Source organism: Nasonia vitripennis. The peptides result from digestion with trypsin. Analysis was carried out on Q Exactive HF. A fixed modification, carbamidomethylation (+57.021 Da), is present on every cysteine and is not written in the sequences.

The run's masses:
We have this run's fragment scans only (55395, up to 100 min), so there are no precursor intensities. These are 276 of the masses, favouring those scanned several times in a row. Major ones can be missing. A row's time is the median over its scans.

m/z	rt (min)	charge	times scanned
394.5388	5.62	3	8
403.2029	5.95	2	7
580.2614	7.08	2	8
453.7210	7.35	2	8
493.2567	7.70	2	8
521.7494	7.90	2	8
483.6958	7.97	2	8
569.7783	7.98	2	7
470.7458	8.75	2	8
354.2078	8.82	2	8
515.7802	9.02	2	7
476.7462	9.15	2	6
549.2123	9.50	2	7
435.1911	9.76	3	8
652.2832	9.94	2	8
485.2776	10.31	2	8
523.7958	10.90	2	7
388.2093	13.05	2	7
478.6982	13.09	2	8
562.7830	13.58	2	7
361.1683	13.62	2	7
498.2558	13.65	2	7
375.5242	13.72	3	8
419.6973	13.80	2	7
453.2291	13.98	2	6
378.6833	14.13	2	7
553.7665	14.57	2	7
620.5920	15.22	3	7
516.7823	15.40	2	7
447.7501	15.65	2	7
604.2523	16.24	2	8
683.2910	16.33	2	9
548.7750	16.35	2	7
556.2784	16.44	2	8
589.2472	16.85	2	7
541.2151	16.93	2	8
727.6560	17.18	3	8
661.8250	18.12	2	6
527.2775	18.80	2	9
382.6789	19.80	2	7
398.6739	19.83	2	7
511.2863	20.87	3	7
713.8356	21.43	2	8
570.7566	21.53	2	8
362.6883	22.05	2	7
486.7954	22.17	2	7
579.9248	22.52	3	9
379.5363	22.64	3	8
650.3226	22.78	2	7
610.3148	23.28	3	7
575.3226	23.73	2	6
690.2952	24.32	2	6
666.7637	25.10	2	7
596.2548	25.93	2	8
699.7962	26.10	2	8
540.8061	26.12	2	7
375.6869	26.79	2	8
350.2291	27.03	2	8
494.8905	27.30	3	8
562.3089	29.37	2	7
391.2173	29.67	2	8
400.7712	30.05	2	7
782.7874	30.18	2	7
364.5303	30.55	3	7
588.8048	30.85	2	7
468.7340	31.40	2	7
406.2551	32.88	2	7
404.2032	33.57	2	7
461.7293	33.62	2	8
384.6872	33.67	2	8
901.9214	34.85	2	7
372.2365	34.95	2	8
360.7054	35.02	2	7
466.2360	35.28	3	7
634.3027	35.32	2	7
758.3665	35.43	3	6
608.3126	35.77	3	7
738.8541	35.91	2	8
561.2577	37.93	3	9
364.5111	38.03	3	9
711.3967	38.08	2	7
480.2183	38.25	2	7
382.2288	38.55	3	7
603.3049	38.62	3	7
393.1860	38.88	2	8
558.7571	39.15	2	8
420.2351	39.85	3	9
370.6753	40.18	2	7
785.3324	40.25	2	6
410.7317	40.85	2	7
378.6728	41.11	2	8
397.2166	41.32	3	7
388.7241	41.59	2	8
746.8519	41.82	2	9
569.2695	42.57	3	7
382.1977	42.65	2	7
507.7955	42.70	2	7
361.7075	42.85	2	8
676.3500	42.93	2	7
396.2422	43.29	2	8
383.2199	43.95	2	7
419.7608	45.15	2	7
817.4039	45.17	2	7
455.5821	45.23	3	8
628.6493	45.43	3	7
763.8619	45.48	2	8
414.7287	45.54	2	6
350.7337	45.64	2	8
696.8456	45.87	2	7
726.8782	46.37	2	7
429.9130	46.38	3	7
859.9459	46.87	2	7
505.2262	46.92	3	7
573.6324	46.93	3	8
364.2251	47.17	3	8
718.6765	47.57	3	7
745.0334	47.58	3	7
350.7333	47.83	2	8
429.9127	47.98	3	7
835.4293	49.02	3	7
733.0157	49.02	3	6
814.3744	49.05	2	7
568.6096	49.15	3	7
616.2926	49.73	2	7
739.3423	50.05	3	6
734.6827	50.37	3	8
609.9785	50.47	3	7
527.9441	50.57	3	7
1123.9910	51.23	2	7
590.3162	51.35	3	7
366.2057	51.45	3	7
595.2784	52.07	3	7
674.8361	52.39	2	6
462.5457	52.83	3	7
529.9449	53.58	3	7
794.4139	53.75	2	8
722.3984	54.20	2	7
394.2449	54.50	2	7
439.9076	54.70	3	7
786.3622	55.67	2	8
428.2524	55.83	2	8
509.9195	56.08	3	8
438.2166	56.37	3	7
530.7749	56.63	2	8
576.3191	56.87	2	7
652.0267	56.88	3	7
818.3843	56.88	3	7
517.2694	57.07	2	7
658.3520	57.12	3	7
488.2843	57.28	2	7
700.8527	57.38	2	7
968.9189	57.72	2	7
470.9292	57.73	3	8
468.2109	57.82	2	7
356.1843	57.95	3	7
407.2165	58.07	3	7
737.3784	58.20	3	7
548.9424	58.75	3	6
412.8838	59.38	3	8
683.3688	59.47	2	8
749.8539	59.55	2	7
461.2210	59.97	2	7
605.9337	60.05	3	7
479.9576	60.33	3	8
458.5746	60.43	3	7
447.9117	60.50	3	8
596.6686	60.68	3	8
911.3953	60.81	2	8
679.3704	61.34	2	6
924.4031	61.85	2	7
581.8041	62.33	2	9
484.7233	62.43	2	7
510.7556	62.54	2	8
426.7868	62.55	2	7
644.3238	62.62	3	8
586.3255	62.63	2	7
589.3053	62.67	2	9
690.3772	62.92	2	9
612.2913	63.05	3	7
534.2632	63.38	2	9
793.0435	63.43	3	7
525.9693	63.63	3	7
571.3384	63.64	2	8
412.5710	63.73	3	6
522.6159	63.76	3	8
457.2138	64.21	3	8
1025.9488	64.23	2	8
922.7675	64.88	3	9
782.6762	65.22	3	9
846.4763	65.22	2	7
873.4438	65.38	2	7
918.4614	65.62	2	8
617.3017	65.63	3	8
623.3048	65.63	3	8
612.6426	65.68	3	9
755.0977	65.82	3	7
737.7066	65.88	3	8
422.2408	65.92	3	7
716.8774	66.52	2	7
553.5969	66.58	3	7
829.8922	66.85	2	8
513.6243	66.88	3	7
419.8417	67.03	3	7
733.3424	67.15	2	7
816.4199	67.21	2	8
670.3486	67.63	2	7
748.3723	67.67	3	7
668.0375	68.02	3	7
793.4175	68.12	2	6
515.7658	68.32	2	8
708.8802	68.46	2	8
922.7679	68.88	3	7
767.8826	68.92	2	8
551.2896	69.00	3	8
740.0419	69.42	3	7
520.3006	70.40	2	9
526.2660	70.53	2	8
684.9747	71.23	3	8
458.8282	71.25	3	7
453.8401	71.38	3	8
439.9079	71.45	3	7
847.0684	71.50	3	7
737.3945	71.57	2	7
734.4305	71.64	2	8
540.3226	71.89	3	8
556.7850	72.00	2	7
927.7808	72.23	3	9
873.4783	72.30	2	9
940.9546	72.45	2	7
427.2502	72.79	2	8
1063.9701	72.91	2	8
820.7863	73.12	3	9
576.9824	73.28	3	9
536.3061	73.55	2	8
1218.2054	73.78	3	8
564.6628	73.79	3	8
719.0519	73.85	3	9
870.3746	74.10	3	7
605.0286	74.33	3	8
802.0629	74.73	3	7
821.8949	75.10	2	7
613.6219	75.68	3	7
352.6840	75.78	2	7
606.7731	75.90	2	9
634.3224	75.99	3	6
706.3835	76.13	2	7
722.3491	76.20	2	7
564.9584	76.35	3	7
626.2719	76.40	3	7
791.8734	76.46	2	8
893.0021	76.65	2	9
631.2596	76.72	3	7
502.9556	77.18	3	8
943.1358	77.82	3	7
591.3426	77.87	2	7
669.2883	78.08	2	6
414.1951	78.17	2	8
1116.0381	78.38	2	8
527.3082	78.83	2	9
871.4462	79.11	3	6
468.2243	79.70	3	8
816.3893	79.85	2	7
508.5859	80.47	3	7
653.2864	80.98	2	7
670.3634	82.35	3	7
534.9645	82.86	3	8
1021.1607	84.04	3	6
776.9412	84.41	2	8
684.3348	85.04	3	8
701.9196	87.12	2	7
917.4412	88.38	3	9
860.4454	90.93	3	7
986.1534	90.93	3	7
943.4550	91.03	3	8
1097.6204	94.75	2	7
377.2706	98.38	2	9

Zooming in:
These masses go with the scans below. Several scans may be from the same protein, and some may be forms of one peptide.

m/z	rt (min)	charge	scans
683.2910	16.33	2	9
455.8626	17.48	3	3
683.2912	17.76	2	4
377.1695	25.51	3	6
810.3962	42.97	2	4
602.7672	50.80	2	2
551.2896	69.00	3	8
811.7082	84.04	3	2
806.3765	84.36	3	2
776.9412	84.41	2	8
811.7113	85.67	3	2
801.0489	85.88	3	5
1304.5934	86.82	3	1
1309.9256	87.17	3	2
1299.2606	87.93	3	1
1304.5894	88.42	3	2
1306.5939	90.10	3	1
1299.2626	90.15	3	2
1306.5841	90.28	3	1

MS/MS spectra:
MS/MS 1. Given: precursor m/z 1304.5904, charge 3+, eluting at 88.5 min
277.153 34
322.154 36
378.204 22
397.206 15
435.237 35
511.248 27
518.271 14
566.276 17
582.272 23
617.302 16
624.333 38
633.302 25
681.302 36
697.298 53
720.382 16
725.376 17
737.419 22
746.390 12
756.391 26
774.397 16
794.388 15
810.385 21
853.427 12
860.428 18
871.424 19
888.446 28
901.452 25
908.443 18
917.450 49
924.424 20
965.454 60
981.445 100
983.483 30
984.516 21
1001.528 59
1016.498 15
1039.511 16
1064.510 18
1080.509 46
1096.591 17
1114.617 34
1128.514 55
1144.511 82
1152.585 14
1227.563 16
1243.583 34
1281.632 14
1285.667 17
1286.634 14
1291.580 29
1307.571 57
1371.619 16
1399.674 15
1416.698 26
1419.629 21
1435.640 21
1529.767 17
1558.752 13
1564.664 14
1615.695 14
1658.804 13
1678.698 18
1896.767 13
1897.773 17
Best match: IYTPEGLNILGNMIEGNADSMNEQYYGNIDM[+15.9949]LM[+15.9949]R
Confidence: confident, 99%
From: Uncharacterized protein (100118565, A0A7M6UW47)
Interpreted peaks: y2 at 322.154, y3 at 435.237, y4 at 582.272, y5 at 697.298, y6 at 810.385, y7 at 924.424, y8 at 981.445, y9 at 1144.511, y10 at 1307.571, y11 at 1435.640, y12 at 1564.664, y13 at 1678.698, y15 at 1896.767, b2 at 277.153, b3 at 378.204, b7 at 774.397, b8 at 888.446, b9 at 1001.528, b10 at 1114.617, b12 at 1285.667, b13 at 1416.698, y4-CH4SO at 518.271, y5-CH4SO at 633.302, y7-CH4SO at 860.428, y8-CH4SO at 917.450, y9-CH4SO at 1080.509, b7-H2O at 756.391, b8-NH3 at 871.424, b9-NH3 at 984.516, b10-H2O at 1096.591, b13-NH3 at 1399.674, internal PEGL at 397.206, internal PEGLN at 511.248, internal PEGLNI at 624.333, y15 M+1 at 1897.773

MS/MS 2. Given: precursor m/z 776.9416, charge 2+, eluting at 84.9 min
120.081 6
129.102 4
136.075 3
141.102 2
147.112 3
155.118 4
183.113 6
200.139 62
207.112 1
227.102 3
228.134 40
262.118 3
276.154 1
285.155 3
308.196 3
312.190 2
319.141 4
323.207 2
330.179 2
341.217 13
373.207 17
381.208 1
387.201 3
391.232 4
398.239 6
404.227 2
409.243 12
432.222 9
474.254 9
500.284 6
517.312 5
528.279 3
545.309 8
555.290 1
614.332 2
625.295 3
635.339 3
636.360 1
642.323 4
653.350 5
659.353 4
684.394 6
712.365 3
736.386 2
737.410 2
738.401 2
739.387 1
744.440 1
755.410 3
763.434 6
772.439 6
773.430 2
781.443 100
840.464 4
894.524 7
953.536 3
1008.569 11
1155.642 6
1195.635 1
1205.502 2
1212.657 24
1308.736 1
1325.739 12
Best match: NILGFNIPPLTPEK
Confidence: confident, 99%
From: Uncharacterized protein (100118565, A0A7M6UW47)
Interpreted peaks: y1 at 147.112, y2 at 276.154, y3 at 373.207, y4 at 474.254, y6 at 684.394, y7 at 781.443, y7++ at 391.232, y8 at 894.524, y9 at 1008.569, y10 at 1155.642, y11 at 1212.657, y12 at 1325.739, b2 at 228.134, b3 at 341.217, b4 at 398.239, b5 at 545.309, b6 at 659.353, b7 at 772.439, y1-H2O at 129.102, y7-H2O at 763.434, y11-NH3 at 1195.635, y12-NH3 at 1308.736, b3-H2O at 323.207, b4-NH3 at 381.208, b5-NH3 at 528.279, b6-NH3 at 642.323, b7-NH3 at 755.410, a2 at 200.139, a5 at 517.312, a7 at 744.440, internal PE at 227.102, internal FN at 262.118, internal IPP at 308.196, internal PLT at 312.190, internal GFN at 319.141, internal PPLT at 409.243, internal LGFN at 432.222, internal PPLTPE at 635.339, immonium F at 120.081

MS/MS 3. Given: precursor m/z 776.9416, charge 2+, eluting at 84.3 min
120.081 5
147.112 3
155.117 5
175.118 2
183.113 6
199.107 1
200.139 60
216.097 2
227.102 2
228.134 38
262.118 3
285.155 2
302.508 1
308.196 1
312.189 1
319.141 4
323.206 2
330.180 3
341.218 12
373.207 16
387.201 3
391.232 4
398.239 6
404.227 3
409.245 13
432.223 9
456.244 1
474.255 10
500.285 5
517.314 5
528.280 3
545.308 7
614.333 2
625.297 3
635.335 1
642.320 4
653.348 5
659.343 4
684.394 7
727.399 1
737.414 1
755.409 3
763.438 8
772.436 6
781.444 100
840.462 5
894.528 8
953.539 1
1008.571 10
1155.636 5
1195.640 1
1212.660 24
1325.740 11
The same precursor as scan 2. The peaks in common include scan 2's y4, y6, y7, y8, y9, y10, y11 and y12.
Best match: NILGFNIPPLTPEK
Confidence: confident, 99%
From: Uncharacterized protein (100118565, A0A7M6UW47)
Interpreted peaks: y1 at 147.112, y3 at 373.207, y4 at 474.255, y6 at 684.394, y7 at 781.444, y8 at 894.528, y9 at 1008.571, y10 at 1155.636, y11 at 1212.660, y12 at 1325.740, b2 at 228.134, b3 at 341.218, b4 at 398.239, b5 at 545.308, b7 at 772.436, y4-H2O at 456.244, y7-H2O at 763.438, y11-NH3 at 1195.640, b3-H2O at 323.206, b5-NH3 at 528.280, b6-NH3 at 642.320, b7-NH3 at 755.409, a2 at 200.139, a5 at 517.314, internal TP at 199.107, internal PE at 227.102, internal FN at 262.118, internal IPP at 308.196, internal PLT at 312.189, internal GFN at 319.141, internal PPLT at 409.245, internal LGFN at 432.223, internal PPLTPE at 635.335, immonium F at 120.081

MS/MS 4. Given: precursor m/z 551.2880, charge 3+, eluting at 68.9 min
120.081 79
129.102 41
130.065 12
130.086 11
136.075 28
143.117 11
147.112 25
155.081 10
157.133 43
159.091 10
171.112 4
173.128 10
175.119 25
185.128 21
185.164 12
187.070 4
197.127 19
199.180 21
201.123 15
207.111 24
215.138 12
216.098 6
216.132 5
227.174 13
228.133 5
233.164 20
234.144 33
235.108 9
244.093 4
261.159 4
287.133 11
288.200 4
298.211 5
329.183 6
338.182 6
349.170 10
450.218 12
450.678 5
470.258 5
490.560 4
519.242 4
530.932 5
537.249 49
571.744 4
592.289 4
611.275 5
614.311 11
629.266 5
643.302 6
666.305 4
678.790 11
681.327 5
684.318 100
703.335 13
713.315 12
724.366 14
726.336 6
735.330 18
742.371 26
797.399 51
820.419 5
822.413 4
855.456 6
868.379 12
Best match: ISQAVDAGIIFSTDSK
Confidence: confident, 99%
From: Uncharacterized protein (100118565, A0A7M6UW47)
Interpreted peaks: y1 at 147.112, y2 at 234.144, y3 at 349.170, y4 at 450.218, y5 at 537.249, y6 at 684.318, y7 at 797.399, b2 at 201.123, b3 at 329.183, b6 at 614.311, b8 at 742.371, b9 at 855.456, y1-H2O at 129.102, y1-NH3 at 130.086, y2-H2O at 216.132, y5-H2O at 519.242, y6-H2O at 666.305, b8-H2O at 724.366, a2 at 173.128, internal AV-CO at 143.117, internal AV at 171.112, internal DA at 187.070, internal II-CO at 199.180, internal FS-CO at 207.111, internal SQ at 216.098, internal II at 227.174, internal IF-CO at 233.164, internal FS at 235.108, internal DAG at 244.093, internal IF at 261.159, internal SQA at 287.133, immonium F at 120.081

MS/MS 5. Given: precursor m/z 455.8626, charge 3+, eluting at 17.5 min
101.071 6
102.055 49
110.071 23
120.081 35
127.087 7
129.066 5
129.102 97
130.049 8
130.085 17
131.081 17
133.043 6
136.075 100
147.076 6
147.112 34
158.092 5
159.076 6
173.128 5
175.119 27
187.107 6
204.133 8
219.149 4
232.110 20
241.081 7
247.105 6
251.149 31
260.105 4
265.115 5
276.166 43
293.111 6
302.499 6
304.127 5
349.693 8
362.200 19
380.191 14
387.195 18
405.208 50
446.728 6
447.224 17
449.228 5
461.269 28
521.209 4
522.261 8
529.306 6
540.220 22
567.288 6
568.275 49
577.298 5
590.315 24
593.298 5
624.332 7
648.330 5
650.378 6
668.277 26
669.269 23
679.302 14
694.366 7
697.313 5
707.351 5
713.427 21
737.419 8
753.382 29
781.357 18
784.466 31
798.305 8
Best match: IHECEEYETR
Confidence: confident, 99%
From: Uncharacterized protein (100118565, A0A7M6UW47)
Interpreted peaks: y1 at 175.119, y2 at 276.166, y3 at 405.208, y4 at 568.275, y5 at 697.313, b2 at 251.149, b3 at 380.191, b4 at 540.220, b5 at 669.269, b6 at 798.305, y1-NH3 at 158.092, y3-H2O at 387.195, y5-H2O at 679.302, immonium E at 102.055, immonium H at 110.071, immonium C(cam) at 133.043, immonium Y at 136.075

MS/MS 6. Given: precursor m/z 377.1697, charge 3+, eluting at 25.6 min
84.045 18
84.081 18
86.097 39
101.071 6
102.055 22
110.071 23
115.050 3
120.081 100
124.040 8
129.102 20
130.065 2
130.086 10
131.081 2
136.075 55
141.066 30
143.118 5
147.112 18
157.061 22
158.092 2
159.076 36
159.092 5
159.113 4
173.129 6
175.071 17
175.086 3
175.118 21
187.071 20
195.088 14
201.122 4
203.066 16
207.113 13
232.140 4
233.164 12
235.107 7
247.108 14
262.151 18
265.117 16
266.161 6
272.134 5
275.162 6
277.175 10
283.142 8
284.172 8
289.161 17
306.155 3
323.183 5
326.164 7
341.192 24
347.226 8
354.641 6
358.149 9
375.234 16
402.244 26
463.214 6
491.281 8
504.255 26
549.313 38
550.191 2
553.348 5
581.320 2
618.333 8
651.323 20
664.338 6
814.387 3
Best match: GEEYFYGHK
Confidence: confident, 99%
From: Uncharacterized protein (100118565, A0A7M6UW47)
Interpreted peaks: y1 at 147.112, y2 at 284.172, y3 at 341.192, y4 at 504.255, y5 at 651.323, y5++ at 326.164, y6 at 814.387, y6+++ at 272.134, b2 at 187.071, y1-H2O at 129.102, y1-NH3 at 130.086, y2-H2O at 266.161, y3-H2O at 323.183, y7-H2O++ at 463.214, a2 at 159.076, internal YGH at 358.149, immonium E-H2O at 84.045, immonium K-NH3 at 84.081, immonium E at 102.055, immonium H at 110.071, immonium F at 120.081, immonium Y at 136.075

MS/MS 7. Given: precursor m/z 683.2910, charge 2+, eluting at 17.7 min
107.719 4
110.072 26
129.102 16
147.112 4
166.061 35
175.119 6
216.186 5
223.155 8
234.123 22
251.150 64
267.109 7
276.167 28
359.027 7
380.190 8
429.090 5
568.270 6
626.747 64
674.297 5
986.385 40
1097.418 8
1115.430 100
The same neutral mass as scan 5, at another charge and at about the same time. Recurring here: that scan's b2, b3, y1, y2 and y4.
Best match: IHECEEYETR
Confidence: confident, 99%
From: Uncharacterized protein (100118565, A0A7M6UW47)
Interpreted peaks: y1 at 175.119, y2 at 276.167, y4 at 568.270, y7 at 986.385, y8 at 1115.430, y9++ at 626.747, b2 at 251.150, b3 at 380.190, y8-H2O at 1097.418, a2 at 223.155, internal HE at 267.109, immonium H at 110.072

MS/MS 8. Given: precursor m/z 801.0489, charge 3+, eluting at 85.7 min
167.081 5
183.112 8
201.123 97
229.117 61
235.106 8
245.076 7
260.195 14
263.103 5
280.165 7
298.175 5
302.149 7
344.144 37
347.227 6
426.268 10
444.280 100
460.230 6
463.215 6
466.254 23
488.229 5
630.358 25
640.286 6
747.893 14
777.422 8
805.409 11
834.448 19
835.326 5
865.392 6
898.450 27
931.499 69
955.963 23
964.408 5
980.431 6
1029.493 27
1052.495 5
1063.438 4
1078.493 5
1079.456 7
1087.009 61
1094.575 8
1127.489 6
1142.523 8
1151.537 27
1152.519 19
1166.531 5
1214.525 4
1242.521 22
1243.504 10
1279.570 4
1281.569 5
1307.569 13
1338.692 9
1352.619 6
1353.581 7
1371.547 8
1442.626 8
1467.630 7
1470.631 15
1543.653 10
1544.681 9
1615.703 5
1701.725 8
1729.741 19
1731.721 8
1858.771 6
Best match: VEDFDWDRPFYPGFWPSLK
Confidence: confident, 99%
From: Uncharacterized protein (100118565, A0A7M6UW47)
Interpreted peaks: y2 at 260.195, y3 at 347.227, y4 at 444.280, y5 at 630.358, y6 at 777.422, y7 at 834.448, y8 at 931.499, y8++ at 466.254, y9 at 1094.575, y11 at 1338.692, y12++ at 747.893, y13++ at 805.409, y14++ at 898.450, y15++ at 955.963, y16++ at 1029.493, y17++ at 1087.009, y18++ at 1151.537, b2 at 229.117, b3 at 344.144, b8 at 1063.438, b10 at 1307.569, b11 at 1470.631, y4-H2O at 426.268, y17-NH3++ at 1078.493, y18-H2O++ at 1142.523, a2 at 201.123, a10 at 1279.570, a11 at 1442.626, internal DF-CO at 235.106, internal ED at 245.076, internal DF at 263.103, internal PSL-H2O at 280.165, internal PSL at 298.175, internal PGF at 302.149, internal PGFW at 488.229

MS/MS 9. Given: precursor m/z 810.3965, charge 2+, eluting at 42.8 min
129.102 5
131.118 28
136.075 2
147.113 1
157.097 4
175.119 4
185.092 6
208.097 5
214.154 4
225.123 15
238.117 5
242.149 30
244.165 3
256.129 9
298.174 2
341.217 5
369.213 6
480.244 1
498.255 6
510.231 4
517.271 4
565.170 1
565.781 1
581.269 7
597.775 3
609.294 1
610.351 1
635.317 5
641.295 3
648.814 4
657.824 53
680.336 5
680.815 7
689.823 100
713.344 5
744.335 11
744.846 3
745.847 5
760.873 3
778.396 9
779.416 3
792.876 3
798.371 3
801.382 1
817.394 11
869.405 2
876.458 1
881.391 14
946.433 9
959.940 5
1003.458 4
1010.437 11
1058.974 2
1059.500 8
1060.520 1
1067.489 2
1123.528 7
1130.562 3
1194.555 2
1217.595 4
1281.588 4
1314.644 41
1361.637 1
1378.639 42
Best match: LQPSALEHYATSM[+15.9949]R
Confidence: confident, 99%
From: Uncharacterized protein (100118565, A0A7M6UW47)
Interpreted peaks: y1 at 175.119, y4 at 510.231, y5 at 581.269, y6 at 744.335, y7 at 881.391, y8 at 1010.437, y9 at 1123.528, y10 at 1194.555, y10++ at 597.775, y11 at 1281.588, y11++ at 641.295, y12 at 1378.639, y12++ at 689.823, b2 at 242.149, b6 at 610.351, b8 at 876.458, y5-CH4SO at 517.271, y6-CH4SO at 680.336, y7-CH4SO at 817.394, y8-CH4SO at 946.433, y10-CH4SO at 1130.562, y10-CH4SO++ at 565.781, y11-CH4SO at 1217.595, y11-CH4SO++ at 609.294, y12-CH4SO at 1314.644, y12-CH4SO++ at 657.824, y12-H2O++ at 680.815, y13-H2O++ at 744.846, b2-NH3 at 225.123, b5-NH3 at 480.244, a2 at 214.154, parent-CH4SO++ at 778.396, parent-H2O++ at 801.382, internal PS-CO at 157.097, internal PS at 185.092, internal PSA-H2O at 238.117, internal PSA at 256.129, internal PSAL at 369.213, internal PSALE at 498.255, internal PSALEH at 635.317, immonium Y at 136.075

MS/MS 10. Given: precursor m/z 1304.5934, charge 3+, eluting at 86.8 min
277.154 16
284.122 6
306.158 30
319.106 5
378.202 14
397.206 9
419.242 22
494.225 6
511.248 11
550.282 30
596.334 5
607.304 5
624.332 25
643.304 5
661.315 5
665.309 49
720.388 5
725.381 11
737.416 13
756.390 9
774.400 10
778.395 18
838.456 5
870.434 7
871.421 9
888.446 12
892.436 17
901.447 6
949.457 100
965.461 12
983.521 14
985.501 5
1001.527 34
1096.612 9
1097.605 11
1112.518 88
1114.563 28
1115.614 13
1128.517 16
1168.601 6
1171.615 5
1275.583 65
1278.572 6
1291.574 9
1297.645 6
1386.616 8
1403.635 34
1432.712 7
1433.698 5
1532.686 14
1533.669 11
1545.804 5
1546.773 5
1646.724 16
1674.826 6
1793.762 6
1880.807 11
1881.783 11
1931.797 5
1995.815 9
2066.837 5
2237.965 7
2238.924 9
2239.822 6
Same precursor as scan 1, but 2 min earlier. A modification may sit on another residue here, which would move the fragments between the two sites. Recurring here: scan 1's b2, b3, b7, b8 and b9.
Best match: IYTPEGLNILGNM[+15.9949]IEGNADSM[+15.9949]NEQYYGNIDMLMR
Confidence: confident, 99%
From: Uncharacterized protein (100118565, A0A7M6UW47)
Interpreted peaks: y2 at 306.158, y3 at 419.242, y4 at 550.282, y5 at 665.309, y6 at 778.395, y7 at 892.436, y8 at 949.457, y9 at 1112.518, y10 at 1275.583, y11 at 1403.635, y12 at 1532.686, y13 at 1646.724, y14 at 1793.762, y15 at 1880.807, y16 at 1995.815, y17 at 2066.837, b2 at 277.154, b3 at 378.202, b6 at 661.315, b7 at 774.400, b8 at 888.446, b9 at 1001.527, b13 at 1432.712, b14 at 1545.804, b15 at 1674.826, y11-NH3 at 1386.616, b6-H2O at 643.304, b7-H2O at 756.390, b8-H2O at 870.434, b8-NH3 at 871.421, b9-H2O at 983.521, internal PEG at 284.122, internal GNM[+15.9949] at 319.106, internal PEGL at 397.206, internal PEGLN at 511.248, internal PEGLNI at 624.332

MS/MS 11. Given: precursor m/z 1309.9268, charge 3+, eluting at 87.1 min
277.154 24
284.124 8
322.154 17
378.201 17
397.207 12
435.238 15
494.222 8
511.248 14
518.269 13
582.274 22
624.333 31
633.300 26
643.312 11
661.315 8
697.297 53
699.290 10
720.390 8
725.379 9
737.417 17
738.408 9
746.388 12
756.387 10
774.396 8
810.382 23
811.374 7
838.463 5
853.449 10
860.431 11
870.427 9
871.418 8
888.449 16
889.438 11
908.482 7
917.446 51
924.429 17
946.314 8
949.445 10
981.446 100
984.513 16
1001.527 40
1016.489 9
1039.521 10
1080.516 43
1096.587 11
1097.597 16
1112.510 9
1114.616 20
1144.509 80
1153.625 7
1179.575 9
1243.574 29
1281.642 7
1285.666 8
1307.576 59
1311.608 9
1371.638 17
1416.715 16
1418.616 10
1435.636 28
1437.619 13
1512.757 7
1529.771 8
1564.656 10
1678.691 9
Best match: IYTPEGLNILGNMIEGNADSM[+15.9949]NEQYYGNIDMLM[+31.9898]R
Confidence: tentative, 45%
Competing matches: IYTPEGLNILGNMIEGNADSM[+15.9949]NEQYYGNIDM[+31.9898]LMR, tentative, 40%
The doubt is over which residue is modified.
From: Uncharacterized protein (100118565, A0A7M6UW47)
Interpreted peaks for the leading candidate: y4 at 582.274, y5 at 697.297, y6 at 810.382, y7 at 924.429, y8 at 981.446, y9 at 1144.509, y10 at 1307.576, y11 at 1435.636, y12 at 1564.656, y13 at 1678.691, b2 at 277.154, b3 at 378.201, b6 at 661.315, b7 at 774.396, b8 at 888.449, b9 at 1001.527, b10 at 1114.616, b12 at 1285.666, b13 at 1416.715, y11-NH3 at 1418.616, b6-H2O at 643.312, b7-H2O at 756.387, b8-H2O at 870.427, b8-NH3 at 871.418, b9-NH3 at 984.513, b10-H2O at 1096.587, b10-NH3 at 1097.597, b11-H2O at 1153.625, b14-NH3 at 1512.757, internal PEG at 284.124, internal PEGL at 397.207, internal PEGLN at 511.248, internal PEGLNI at 624.333

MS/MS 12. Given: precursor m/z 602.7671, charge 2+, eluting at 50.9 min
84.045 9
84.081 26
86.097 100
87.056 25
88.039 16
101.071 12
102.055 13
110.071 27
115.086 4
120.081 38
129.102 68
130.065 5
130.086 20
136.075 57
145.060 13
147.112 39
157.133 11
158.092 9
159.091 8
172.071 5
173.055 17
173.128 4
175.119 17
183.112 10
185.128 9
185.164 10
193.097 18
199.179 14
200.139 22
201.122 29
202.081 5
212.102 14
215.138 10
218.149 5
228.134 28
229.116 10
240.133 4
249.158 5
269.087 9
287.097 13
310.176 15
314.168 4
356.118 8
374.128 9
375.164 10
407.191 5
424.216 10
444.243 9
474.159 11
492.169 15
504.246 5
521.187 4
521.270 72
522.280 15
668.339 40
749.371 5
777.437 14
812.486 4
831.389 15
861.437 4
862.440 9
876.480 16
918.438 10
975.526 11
Best match: N[+0.9840]GNSYFPNYK
Confidence: fairly confident, 95%
From: Uncharacterized protein (100118565, A0A7M6UW47)
Interpreted peaks: y1 at 147.112, y2 at 310.176, y3 at 424.216, y4 at 521.270, y5 at 668.339, y6 at 831.389, y7 at 918.438, b2 at 173.055, b3 at 287.097, b4 at 374.128, y1-H2O at 129.102, y1-NH3 at 130.086, y3-NH3 at 407.191, y4-NH3 at 504.246, b3-H2O at 269.087, b4-H2O at 356.118, a1 at 88.039, a2 at 145.060, internal PNY at 375.164, immonium K-NH3 at 84.081, immonium N at 87.056, immonium F at 120.081, immonium Y at 136.075

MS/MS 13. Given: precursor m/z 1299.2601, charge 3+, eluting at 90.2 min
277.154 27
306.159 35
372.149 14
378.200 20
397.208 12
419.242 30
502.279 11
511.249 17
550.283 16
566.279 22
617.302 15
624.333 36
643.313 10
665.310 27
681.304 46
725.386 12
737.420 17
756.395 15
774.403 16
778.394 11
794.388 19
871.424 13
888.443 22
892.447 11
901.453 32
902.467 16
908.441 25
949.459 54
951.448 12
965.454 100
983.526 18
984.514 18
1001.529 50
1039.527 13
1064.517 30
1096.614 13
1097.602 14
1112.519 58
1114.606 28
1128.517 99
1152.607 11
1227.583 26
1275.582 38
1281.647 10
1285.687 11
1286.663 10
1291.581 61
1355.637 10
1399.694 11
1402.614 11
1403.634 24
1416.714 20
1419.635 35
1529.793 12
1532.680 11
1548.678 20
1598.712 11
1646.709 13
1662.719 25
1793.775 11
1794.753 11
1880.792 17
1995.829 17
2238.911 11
Against scan 1, the neutral mass is about 15.99 Da lighter. Shared peaks include that scan's b2, b3, b7, b8, b9, b10, b12 and b13. Shifted by that mass: scan 1's y2 to 306.159, y3 to 419.242, y4 to 566.279, y5 to 681.304, y6 to 794.388.
Best match: IYTPEGLNILGNMIEGNADSMNEQYYGNIDM[+15.9949]LMR
Confidence: confident, 98%
From: Uncharacterized protein (100118565, A0A7M6UW47)
Interpreted peaks: y2 at 306.159, y3 at 419.242, y4 at 566.279, y5 at 681.304, y6 at 794.388, y8 at 965.454, y9 at 1128.517, y10 at 1291.581, y11 at 1419.635, y12 at 1548.678, y13 at 1662.719, y14 at 1793.775, y15 at 1880.792, y16 at 1995.829, b2 at 277.154, b3 at 378.200, b7 at 774.403, b8 at 888.443, b9 at 1001.529, b10 at 1114.606, b12 at 1285.687, b13 at 1416.714, b14 at 1529.793, y4-CH4SO at 502.279, y5-CH4SO at 617.302, y8-CH4SO at 901.453, y9-CH4SO at 1064.517, y10-CH4SO at 1227.583, y11-CH4SO at 1355.637, y11-NH3 at 1402.614, b6-H2O at 643.313, b7-H2O at 756.395, b8-NH3 at 871.424, b9-H2O at 983.526, b13-NH3 at 1399.694, internal NEQ at 372.149, internal PEGL at 397.208, internal PEGLN at 511.249, internal PEGLNI at 624.333

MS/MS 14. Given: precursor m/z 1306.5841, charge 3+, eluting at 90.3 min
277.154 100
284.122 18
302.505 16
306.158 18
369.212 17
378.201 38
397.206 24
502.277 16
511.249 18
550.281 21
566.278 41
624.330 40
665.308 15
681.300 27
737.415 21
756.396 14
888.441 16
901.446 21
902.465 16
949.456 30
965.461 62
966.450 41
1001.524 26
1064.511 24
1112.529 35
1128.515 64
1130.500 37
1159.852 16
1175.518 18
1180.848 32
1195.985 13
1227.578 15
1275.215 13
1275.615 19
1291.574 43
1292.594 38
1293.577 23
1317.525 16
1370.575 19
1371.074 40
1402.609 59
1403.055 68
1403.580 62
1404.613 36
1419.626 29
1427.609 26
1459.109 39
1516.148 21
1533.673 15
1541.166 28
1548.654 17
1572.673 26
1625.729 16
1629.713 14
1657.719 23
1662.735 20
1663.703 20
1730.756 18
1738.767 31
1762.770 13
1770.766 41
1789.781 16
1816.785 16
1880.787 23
Best match: IYTPEGLNILGNMIEGNADSMNEQYYGNIDM[+15.9949]LMR with a sodium ion in place of a proton (+21.982 Da) (unlocalised)
Confidence: doubtful, 35%
Competing matches: IYTPEGLNILGNMIEGNADSMNEQYYGNIDMLM[+15.9949]R with a sodium ion in place of a proton (+21.982 Da) (unlocalised), doubtful, 5%
The doubt is over which residue is modified.
From: Uncharacterized protein (100118565, A0A7M6UW47), if the peptide is right
Interpreted peaks for the leading candidate: y2 at 306.158, y4 at 566.278, y5 at 681.300, y8 at 965.461, y9 at 1128.515, y10 at 1291.574, y11 at 1419.626, y12 at 1548.654, y13 at 1662.735, y15 at 1880.787, y25++ at 1459.109, y27++ at 1572.673, y29++ at 1657.719, y31++ at 1770.766, y31+++ at 1180.848, b2 at 277.154, b3 at 378.201, b8 at 888.441, b9 at 1001.524, y4-CH4SO at 502.277, y8-CH4SO at 901.446, y9-CH4SO at 1064.511, y10-CH4SO at 1227.578, y11-NH3 at 1402.609, y15-CH4SO at 1816.785, y29-CH4SO++ at 1625.729, y31-CH4SO++ at 1738.767, b7-H2O at 756.396, internal PEG at 284.122, internal PEGL at 397.206, internal PEGLN at 511.249, internal PEGLNI at 624.330

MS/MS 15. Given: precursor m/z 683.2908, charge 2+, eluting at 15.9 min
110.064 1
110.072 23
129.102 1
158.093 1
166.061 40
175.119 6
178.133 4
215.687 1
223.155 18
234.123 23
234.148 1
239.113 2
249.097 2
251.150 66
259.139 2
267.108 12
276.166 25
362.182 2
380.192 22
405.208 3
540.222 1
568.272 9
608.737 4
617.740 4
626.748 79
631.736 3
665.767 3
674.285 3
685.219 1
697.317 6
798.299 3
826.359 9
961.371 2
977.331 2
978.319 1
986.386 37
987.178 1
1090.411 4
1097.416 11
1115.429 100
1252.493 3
The same precursor as scan 7, but 2 min earlier. Recurring here: that scan's b2, b3, y1, y2, y4, y7, y8 and y9++.
Best match: IHECEEYETR
Confidence: confident, 99%
From: Uncharacterized protein (100118565, A0A7M6UW47)
Interpreted peaks: y1 at 175.119, y2 at 276.166, y3 at 405.208, y4 at 568.272, y5 at 697.317, y6 at 826.359, y7 at 986.386, y8 at 1115.429, y9 at 1252.493, y9++ at 626.748, b2 at 251.150, b3 at 380.192, b4 at 540.222, b7 at 961.371, b8 at 1090.411, y1-NH3 at 158.093, y2-NH3 at 259.139, y8-H2O at 1097.416, y9-H2O++ at 617.740, b3-H2O at 362.182, a2 at 223.155, parent-H2O++ at 674.285, internal HE-CO at 239.113, internal HE-H2O at 249.097, internal HE at 267.108, immonium H at 110.072

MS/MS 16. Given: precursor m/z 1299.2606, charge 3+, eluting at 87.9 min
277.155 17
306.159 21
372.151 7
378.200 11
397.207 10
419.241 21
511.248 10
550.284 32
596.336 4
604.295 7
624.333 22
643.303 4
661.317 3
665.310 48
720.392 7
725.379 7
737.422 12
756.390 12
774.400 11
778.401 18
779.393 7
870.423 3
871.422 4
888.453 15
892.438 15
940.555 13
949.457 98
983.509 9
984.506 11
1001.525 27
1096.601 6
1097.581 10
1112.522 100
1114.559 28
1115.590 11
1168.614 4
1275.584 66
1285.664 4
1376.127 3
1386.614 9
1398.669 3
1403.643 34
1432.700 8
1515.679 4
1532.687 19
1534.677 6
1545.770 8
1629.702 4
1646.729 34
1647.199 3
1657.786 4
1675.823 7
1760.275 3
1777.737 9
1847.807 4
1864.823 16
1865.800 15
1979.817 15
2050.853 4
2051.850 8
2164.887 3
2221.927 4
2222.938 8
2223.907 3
Same precursor as scan 13, but 2 min earlier. A modification may sit on another residue here, which would move the fragments between the two sites. Recurring here: scan 13's b2, b3, b7, b8, b9, b12, y2 and y3.
Best match: IYTPEGLNILGNM[+15.9949]IEGNADSMNEQYYGNIDMLMR
Confidence: confident, 99%
From: Uncharacterized protein (100118565, A0A7M6UW47)
Interpreted peaks: y2 at 306.159, y3 at 419.241, y4 at 550.284, y5 at 665.310, y6 at 778.401, y7 at 892.438, y8 at 949.457, y9 at 1112.522, y10 at 1275.584, y11 at 1403.643, y12 at 1532.687, y13 at 1646.729, y15 at 1864.823, y16 at 1979.817, y17 at 2050.853, y18 at 2164.887, y19 at 2221.927, b2 at 277.155, b3 at 378.200, b5 at 604.295, b6 at 661.317, b7 at 774.400, b8 at 888.453, b9 at 1001.525, b12 at 1285.664, b13 at 1432.700, y11-NH3 at 1386.614, y12-NH3 at 1515.679, y13-NH3 at 1629.702, b6-H2O at 643.303, b7-H2O at 756.390, b8-H2O at 870.423, b8-NH3 at 871.422, b9-H2O at 983.509, b9-NH3 at 984.506, b10-H2O at 1096.601, b10-NH3 at 1097.581, b15-NH3 at 1657.786, internal NEQ at 372.151, internal PEGL at 397.207, internal PEGLN at 511.248, internal PEGLNI at 624.333, y17 M+1 at 2051.850, y19 M+1 at 2222.938

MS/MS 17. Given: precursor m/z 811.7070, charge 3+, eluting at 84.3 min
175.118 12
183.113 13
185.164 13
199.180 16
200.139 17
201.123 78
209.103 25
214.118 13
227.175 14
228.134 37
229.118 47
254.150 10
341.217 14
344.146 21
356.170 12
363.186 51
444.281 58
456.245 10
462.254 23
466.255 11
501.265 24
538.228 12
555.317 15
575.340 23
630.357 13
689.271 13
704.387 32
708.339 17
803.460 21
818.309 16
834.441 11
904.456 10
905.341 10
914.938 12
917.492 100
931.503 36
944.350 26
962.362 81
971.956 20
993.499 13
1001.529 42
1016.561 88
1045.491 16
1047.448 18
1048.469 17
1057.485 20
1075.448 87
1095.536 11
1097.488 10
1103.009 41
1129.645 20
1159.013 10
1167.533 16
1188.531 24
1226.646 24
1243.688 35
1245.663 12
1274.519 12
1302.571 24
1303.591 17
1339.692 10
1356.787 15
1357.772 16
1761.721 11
Best match: VEDFDW[+31.9898]DRPFYPGFWPSLK
Confidence: doubtful, 35%
From: Uncharacterized protein (100118565, A0A7M6UW47), if the peptide is right
Interpreted peaks: y4 at 444.281, y5 at 630.357, y7 at 834.441, y8 at 931.503, y8++ at 466.255, y15++ at 971.956, y16++ at 1045.491, y17++ at 1103.009, y18++ at 1167.533, b2 at 229.118, b3 at 344.146, y18-NH3++ at 1159.013, a2 at 201.123

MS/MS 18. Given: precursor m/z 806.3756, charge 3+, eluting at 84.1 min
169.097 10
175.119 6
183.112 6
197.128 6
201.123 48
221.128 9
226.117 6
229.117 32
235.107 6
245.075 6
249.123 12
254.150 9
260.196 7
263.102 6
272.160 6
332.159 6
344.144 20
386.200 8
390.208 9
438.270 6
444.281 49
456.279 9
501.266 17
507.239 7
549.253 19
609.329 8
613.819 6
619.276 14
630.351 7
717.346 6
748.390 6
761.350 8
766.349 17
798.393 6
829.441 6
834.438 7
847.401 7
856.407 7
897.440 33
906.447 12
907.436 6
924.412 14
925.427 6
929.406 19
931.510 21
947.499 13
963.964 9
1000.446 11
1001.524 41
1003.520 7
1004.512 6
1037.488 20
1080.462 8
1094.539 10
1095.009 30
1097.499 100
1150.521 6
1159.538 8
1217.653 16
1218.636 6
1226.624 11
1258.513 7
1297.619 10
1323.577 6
Best match: VEDFDW[+15.9949]DRPFYPGFWPSLK
Confidence: tentative, 45%
Competing matches: VEDFDWDRPFYP[+15.9949]GFWPSLK, doubtful, 25%
The doubt is over which residue is modified.
From: Uncharacterized protein (100118565, A0A7M6UW47), if the peptide is right
Interpreted peaks for the leading candidate: y2 at 260.196, y4 at 444.281, y5 at 630.351, y7 at 834.438, y8 at 931.510, y14++ at 906.447, y15++ at 963.964, y16++ at 1037.488, y17++ at 1095.009, y18++ at 1159.538, b2 at 229.117, b3 at 344.144, b10 at 1323.577, y14-H2O++ at 897.440, y18-H2O++ at 1150.521, a2 at 201.123

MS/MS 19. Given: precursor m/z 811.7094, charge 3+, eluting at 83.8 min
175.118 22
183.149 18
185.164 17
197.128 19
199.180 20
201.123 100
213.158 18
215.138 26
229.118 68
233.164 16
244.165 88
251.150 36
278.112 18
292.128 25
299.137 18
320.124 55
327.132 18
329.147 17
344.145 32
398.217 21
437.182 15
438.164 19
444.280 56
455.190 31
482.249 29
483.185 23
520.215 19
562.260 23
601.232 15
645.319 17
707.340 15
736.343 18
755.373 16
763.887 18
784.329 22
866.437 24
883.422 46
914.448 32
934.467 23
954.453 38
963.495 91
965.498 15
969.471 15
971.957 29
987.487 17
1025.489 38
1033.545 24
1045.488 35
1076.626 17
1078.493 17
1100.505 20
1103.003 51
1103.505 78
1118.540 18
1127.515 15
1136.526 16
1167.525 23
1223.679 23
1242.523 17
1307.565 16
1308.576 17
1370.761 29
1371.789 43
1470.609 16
Against scan 8, this peptide measures about 31.98 Da heavier. The peaks in common include scan 8's b2, b3, b10 and y4. Moved by the same mass, divided by the ion's charge: that scan's y7 to 866.437, y8 to 963.495, y8++ to 482.249, y12++ to 763.887, y14++ to 914.448.
Best match: VEDFDWDRPFYPGFW[+31.9898]PSLK
Confidence: fairly confident, 90%
From: Uncharacterized protein (100118565, A0A7M6UW47)
Interpreted peaks: y4 at 444.280, y7 at 866.437, y8 at 963.495, y8++ at 482.249, y12++ at 763.887, y14++ at 914.448, y15++ at 971.957, y16++ at 1045.488, y17++ at 1103.003, y18++ at 1167.525, b2 at 229.118, b3 at 344.145, b10 at 1307.565, y5-NH3 at 645.319, y12-NH3++ at 755.373, a2 at 201.123, internal PGFW[+31.9898] at 520.215, internal PFYPG at 562.260, y17++ M+1 at 1103.505, b10 M+1 at 1308.576

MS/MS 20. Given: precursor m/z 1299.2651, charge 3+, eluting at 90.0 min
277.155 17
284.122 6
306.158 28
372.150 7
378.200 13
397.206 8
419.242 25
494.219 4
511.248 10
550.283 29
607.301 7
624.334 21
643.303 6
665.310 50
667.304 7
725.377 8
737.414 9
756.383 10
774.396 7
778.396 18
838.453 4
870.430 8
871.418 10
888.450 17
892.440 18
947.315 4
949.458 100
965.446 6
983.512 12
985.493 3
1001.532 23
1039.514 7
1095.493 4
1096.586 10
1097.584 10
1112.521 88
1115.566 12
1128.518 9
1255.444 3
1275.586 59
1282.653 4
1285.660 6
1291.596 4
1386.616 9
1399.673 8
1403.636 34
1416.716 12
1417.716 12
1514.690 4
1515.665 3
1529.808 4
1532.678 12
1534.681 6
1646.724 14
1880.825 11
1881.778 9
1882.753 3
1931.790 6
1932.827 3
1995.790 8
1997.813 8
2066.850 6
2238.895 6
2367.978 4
The same precursor as scan 16, but 2 min later. A modification may sit on another residue here, which would move the fragments between the two sites. Shared peaks include scan 16's y6, y7, y8, y9, y10, y11, y12 and y13.
Best match: IYTPEGLNILGNMIEGNADSM[+15.9949]NEQYYGNIDMLMR
Confidence: confident, 99%
From: Uncharacterized protein (100118565, A0A7M6UW47)
Interpreted peaks: y2 at 306.158, y3 at 419.242, y4 at 550.283, y5 at 665.310, y6 at 778.396, y7 at 892.440, y8 at 949.458, y9 at 1112.521, y10 at 1275.586, y11 at 1403.636, y12 at 1532.678, y13 at 1646.724, y15 at 1880.825, y16 at 1995.790, y17 at 2066.850, b2 at 277.155, b3 at 378.200, b7 at 774.396, b8 at 888.450, b9 at 1001.532, b12 at 1285.660, b13 at 1416.716, b14 at 1529.808, y9-NH3 at 1095.493, y11-NH3 at 1386.616, y12-H2O at 1514.690, y12-NH3 at 1515.665, b6-H2O at 643.303, b7-H2O at 756.383, b8-H2O at 870.430, b8-NH3 at 871.418, b9-H2O at 983.512, b10-H2O at 1096.586, b10-NH3 at 1097.584, b13-NH3 at 1399.673, internal PEG at 284.122, internal NEQ at 372.150, internal PEGL at 397.206, internal PEGLN at 511.248, internal PEGLNI at 624.334, b13 M+1 at 1417.716

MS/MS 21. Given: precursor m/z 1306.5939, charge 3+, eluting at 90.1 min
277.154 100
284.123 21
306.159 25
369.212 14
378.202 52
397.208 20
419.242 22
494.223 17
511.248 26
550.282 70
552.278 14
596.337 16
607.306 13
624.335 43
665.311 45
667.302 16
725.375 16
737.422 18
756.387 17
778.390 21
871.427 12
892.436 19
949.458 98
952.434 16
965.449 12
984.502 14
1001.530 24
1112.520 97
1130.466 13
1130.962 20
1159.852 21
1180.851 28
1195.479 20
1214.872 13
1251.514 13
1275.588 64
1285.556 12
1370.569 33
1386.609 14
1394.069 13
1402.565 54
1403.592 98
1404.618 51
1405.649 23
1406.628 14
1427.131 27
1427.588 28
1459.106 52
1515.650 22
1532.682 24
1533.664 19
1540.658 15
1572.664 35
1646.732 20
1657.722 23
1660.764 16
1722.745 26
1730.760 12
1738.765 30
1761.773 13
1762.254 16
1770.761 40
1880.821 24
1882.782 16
Relative to scan 10, the neutral mass is about 6.00 Da heavier. Shared peaks include that scan's y5, y6, y7, y8, y9, y10, y12 and y13.
Best match: IYTPEGLNILGNMIEGNADSM[+15.9949]NEQYYGNIDMLMR and a sodium ion in place of a proton (+21.982 Da), position not fixed by the fragments
Confidence: leaning, 75%
Competing matches: IYTPEGLNILGNM[+15.9949]IEGNADSMNEQYYGNIDMLMR plus a sodium ion in place of a proton (+21.982 Da), site not determined, doubtful, 15%
The doubt is over which residue is modified.
From: Uncharacterized protein (100118565, A0A7M6UW47)
Interpreted peaks for the leading candidate: y2 at 306.159, y3 at 419.242, y4 at 550.282, y5 at 665.311, y6 at 778.390, y7 at 892.436, y8 at 949.458, y9 at 1112.520, y10 at 1275.588, y12 at 1532.682, y13 at 1646.732, y19++ at 1130.466, y21++ at 1251.514, y24++ at 1402.565, y25++ at 1459.106, y26++ at 1515.650, y27++ at 1572.664, y29++ at 1657.722, y31++ at 1770.761, y31+++ at 1180.851, b2 at 277.154, b3 at 378.202, b9 at 1001.530, y11-NH3 at 1386.609, y24-CH4SO++ at 1370.569, y24-NH3++ at 1394.069, y31-CH4SO++ at 1738.765, y31-H2O++ at 1761.773, y31-NH3++ at 1762.254, b7-H2O at 756.387, b8-NH3 at 871.427, b9-NH3 at 984.502, internal PEG at 284.123, internal PEGL at 397.208, internal PEGLN at 511.248, internal PEGLNI at 624.335, y19++ M+1 at 1130.962

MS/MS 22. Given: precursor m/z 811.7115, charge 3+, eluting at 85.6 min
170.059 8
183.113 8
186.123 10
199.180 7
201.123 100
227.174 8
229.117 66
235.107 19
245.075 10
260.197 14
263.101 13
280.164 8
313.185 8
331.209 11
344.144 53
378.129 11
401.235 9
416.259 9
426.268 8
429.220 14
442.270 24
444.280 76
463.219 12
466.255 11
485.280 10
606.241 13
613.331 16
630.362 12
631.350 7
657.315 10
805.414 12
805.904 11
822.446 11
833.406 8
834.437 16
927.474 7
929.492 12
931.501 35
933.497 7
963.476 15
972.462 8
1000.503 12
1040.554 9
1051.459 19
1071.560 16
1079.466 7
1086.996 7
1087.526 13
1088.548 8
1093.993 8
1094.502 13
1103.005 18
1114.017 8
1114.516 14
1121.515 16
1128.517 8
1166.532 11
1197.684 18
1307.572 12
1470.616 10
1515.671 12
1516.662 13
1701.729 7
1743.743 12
Same precursor as scan 19, but 2 min later. A modification may sit on another residue here, which would move the fragments between the two sites. Shared peaks include scan 19's b2, b3, y4 and y17++.
Best match: VEDFDW[+31.9898]DRPFYPGFWPSLK
Confidence: fairly confident, 85%
From: Uncharacterized protein (100118565, A0A7M6UW47)
Interpreted peaks: y2 at 260.197, y4 at 444.280, y5 at 630.362, y8 at 931.501, y8++ at 466.255, y13++ at 805.414, y17++ at 1103.005, b2 at 229.117, b3 at 344.144, b5 at 606.241, y4-H2O at 426.268, y5-NH3 at 613.331, y17-H2O++ at 1093.993, y17-NH3++ at 1094.502, a2 at 201.123, internal DF-CO at 235.107, internal ED at 245.075, internal DF at 263.101, internal DFD at 378.129

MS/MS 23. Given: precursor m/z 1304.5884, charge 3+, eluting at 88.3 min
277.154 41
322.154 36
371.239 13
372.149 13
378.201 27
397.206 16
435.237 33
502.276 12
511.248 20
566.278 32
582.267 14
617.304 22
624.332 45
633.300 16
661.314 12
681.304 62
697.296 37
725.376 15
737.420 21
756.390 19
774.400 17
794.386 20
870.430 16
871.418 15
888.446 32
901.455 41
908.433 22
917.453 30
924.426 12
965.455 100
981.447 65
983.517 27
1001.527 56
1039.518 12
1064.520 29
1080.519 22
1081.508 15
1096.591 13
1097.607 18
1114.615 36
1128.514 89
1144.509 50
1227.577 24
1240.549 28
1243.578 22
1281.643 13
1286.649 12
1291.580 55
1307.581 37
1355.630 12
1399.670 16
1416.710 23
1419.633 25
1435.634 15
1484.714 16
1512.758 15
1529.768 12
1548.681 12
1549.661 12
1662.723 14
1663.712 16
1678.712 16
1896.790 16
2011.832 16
The same precursor as scan 1 and at about the same time. A modification may sit on another residue here, which would move the fragments between the two sites. Recurring here: that scan's b7, b8, b9, b10, b13, y2, y3 and y15.
Best match: IYTPEGLNILGNMIEGNADSM[+15.9949]NEQYYGNIDMLM[+15.9949]R
Confidence: confident, 98%
From: Uncharacterized protein (100118565, A0A7M6UW47)
Interpreted peaks: y2 at 322.154, y3 at 435.237, y4 at 566.278, y5 at 681.304, y6 at 794.386, y7 at 908.433, y8 at 965.455, y9 at 1128.514, y10 at 1291.580, y11 at 1419.633, y12 at 1548.681, y13 at 1662.723, y15 at 1896.790, y16 at 2011.832, b2 at 277.154, b3 at 378.201, b6 at 661.314, b7 at 774.400, b8 at 888.446, b9 at 1001.527, b10 at 1114.615, b13 at 1416.710, y3-CH4SO at 371.239, y4-CH4SO at 502.276, y5-CH4SO at 617.304, y8-CH4SO at 901.455, y9-CH4SO at 1064.520, y10-CH4SO at 1227.577, y11-CH4SO at 1355.630, b7-H2O at 756.390, b8-H2O at 870.430, b8-NH3 at 871.418, b9-H2O at 983.517, b10-H2O at 1096.591, internal NEQ at 372.149, internal PEGL at 397.206, internal PEGLN at 511.248, internal PEGLNI at 624.332

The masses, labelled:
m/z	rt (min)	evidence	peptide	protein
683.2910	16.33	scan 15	IHECEEYETR	Uncharacterized protein (A0A7M6UW47)
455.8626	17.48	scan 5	IHECEEYETR	Uncharacterized protein (A0A7M6UW47)
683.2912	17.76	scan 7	IHECEEYETR	Uncharacterized protein (A0A7M6UW47)
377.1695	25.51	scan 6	GEEYFYGHK	Uncharacterized protein (A0A7M6UW47)
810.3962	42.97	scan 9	LQPSALEHYATSM[+15.9949]R	Uncharacterized protein (A0A7M6UW47)
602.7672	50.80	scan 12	N[+0.9840]GNSYFPNYK	Uncharacterized protein (A0A7M6UW47)
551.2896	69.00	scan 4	ISQAVDAGIIFSTDSK	Uncharacterized protein (A0A7M6UW47)
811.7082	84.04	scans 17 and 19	VEDFDWDRPFYPGFW[+31.9898]PSLK	Uncharacterized protein (A0A7M6UW47)
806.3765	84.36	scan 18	VEDFDW[+15.9949]DRPFYPGFWPSLK (only a guess)	Uncharacterized protein (A0A7M6UW47), if the peptide is right
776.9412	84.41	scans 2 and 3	NILGFNIPPLTPEK	Uncharacterized protein (A0A7M6UW47)
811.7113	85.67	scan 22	VEDFDW[+31.9898]DRPFYPGFWPSLK	Uncharacterized protein (A0A7M6UW47)
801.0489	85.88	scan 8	VEDFDWDRPFYPGFWPSLK	Uncharacterized protein (A0A7M6UW47)
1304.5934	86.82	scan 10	IYTPEGLNILGNM[+15.9949]IEGNADSM[+15.9949]NEQYYGNIDMLMR	Uncharacterized protein (A0A7M6UW47)
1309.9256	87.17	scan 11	IYTPEGLNILGNMIEGNADSM[+15.9949]NEQYYGNIDMLM[+31.9898]R (site uncertain)	Uncharacterized protein (A0A7M6UW47)
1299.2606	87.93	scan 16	IYTPEGLNILGNM[+15.9949]IEGNADSMNEQYYGNIDMLMR	Uncharacterized protein (A0A7M6UW47)
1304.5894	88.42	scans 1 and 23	IYTPEGLNILGNMIEGNADSMNEQYYGNIDM[+15.9949]LM[+15.9949]R	Uncharacterized protein (A0A7M6UW47)
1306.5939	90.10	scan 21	IYTPEGLNILGNMIEGNADSM[+15.9949]NEQYYGNIDMLMR, carrying a sodium ion in place of a proton (+21.982 Da) at an undetermined site (site uncertain)	Uncharacterized protein (A0A7M6UW47)
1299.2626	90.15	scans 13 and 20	IYTPEGLNILGNMIEGNADSM[+15.9949]NEQYYGNIDMLMR	Uncharacterized protein (A0A7M6UW47)
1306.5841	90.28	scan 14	IYTPEGLNILGNMIEGNADSMNEQYYGNIDM[+15.9949]LMR with a sodium ion in place of a proton (+21.982 Da) (unlocalised) (only a guess)	Uncharacterized protein (A0A7M6UW47), if the peptide is right

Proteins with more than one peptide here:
- Scans 1, 2, 3, 4, 5, 6, 7, 8, 9, 10, 11, 12, 13, 15, 16, 19, 20, 21, 22 and 23: 8 peptides of Uncharacterized protein (100118565, A0A7M6UW47). These scans cover residues 256-264, 282-300, 311-320, 324-349 and 353-414 of its 683 residues. Scans 14, 17 and 18 may belong here too.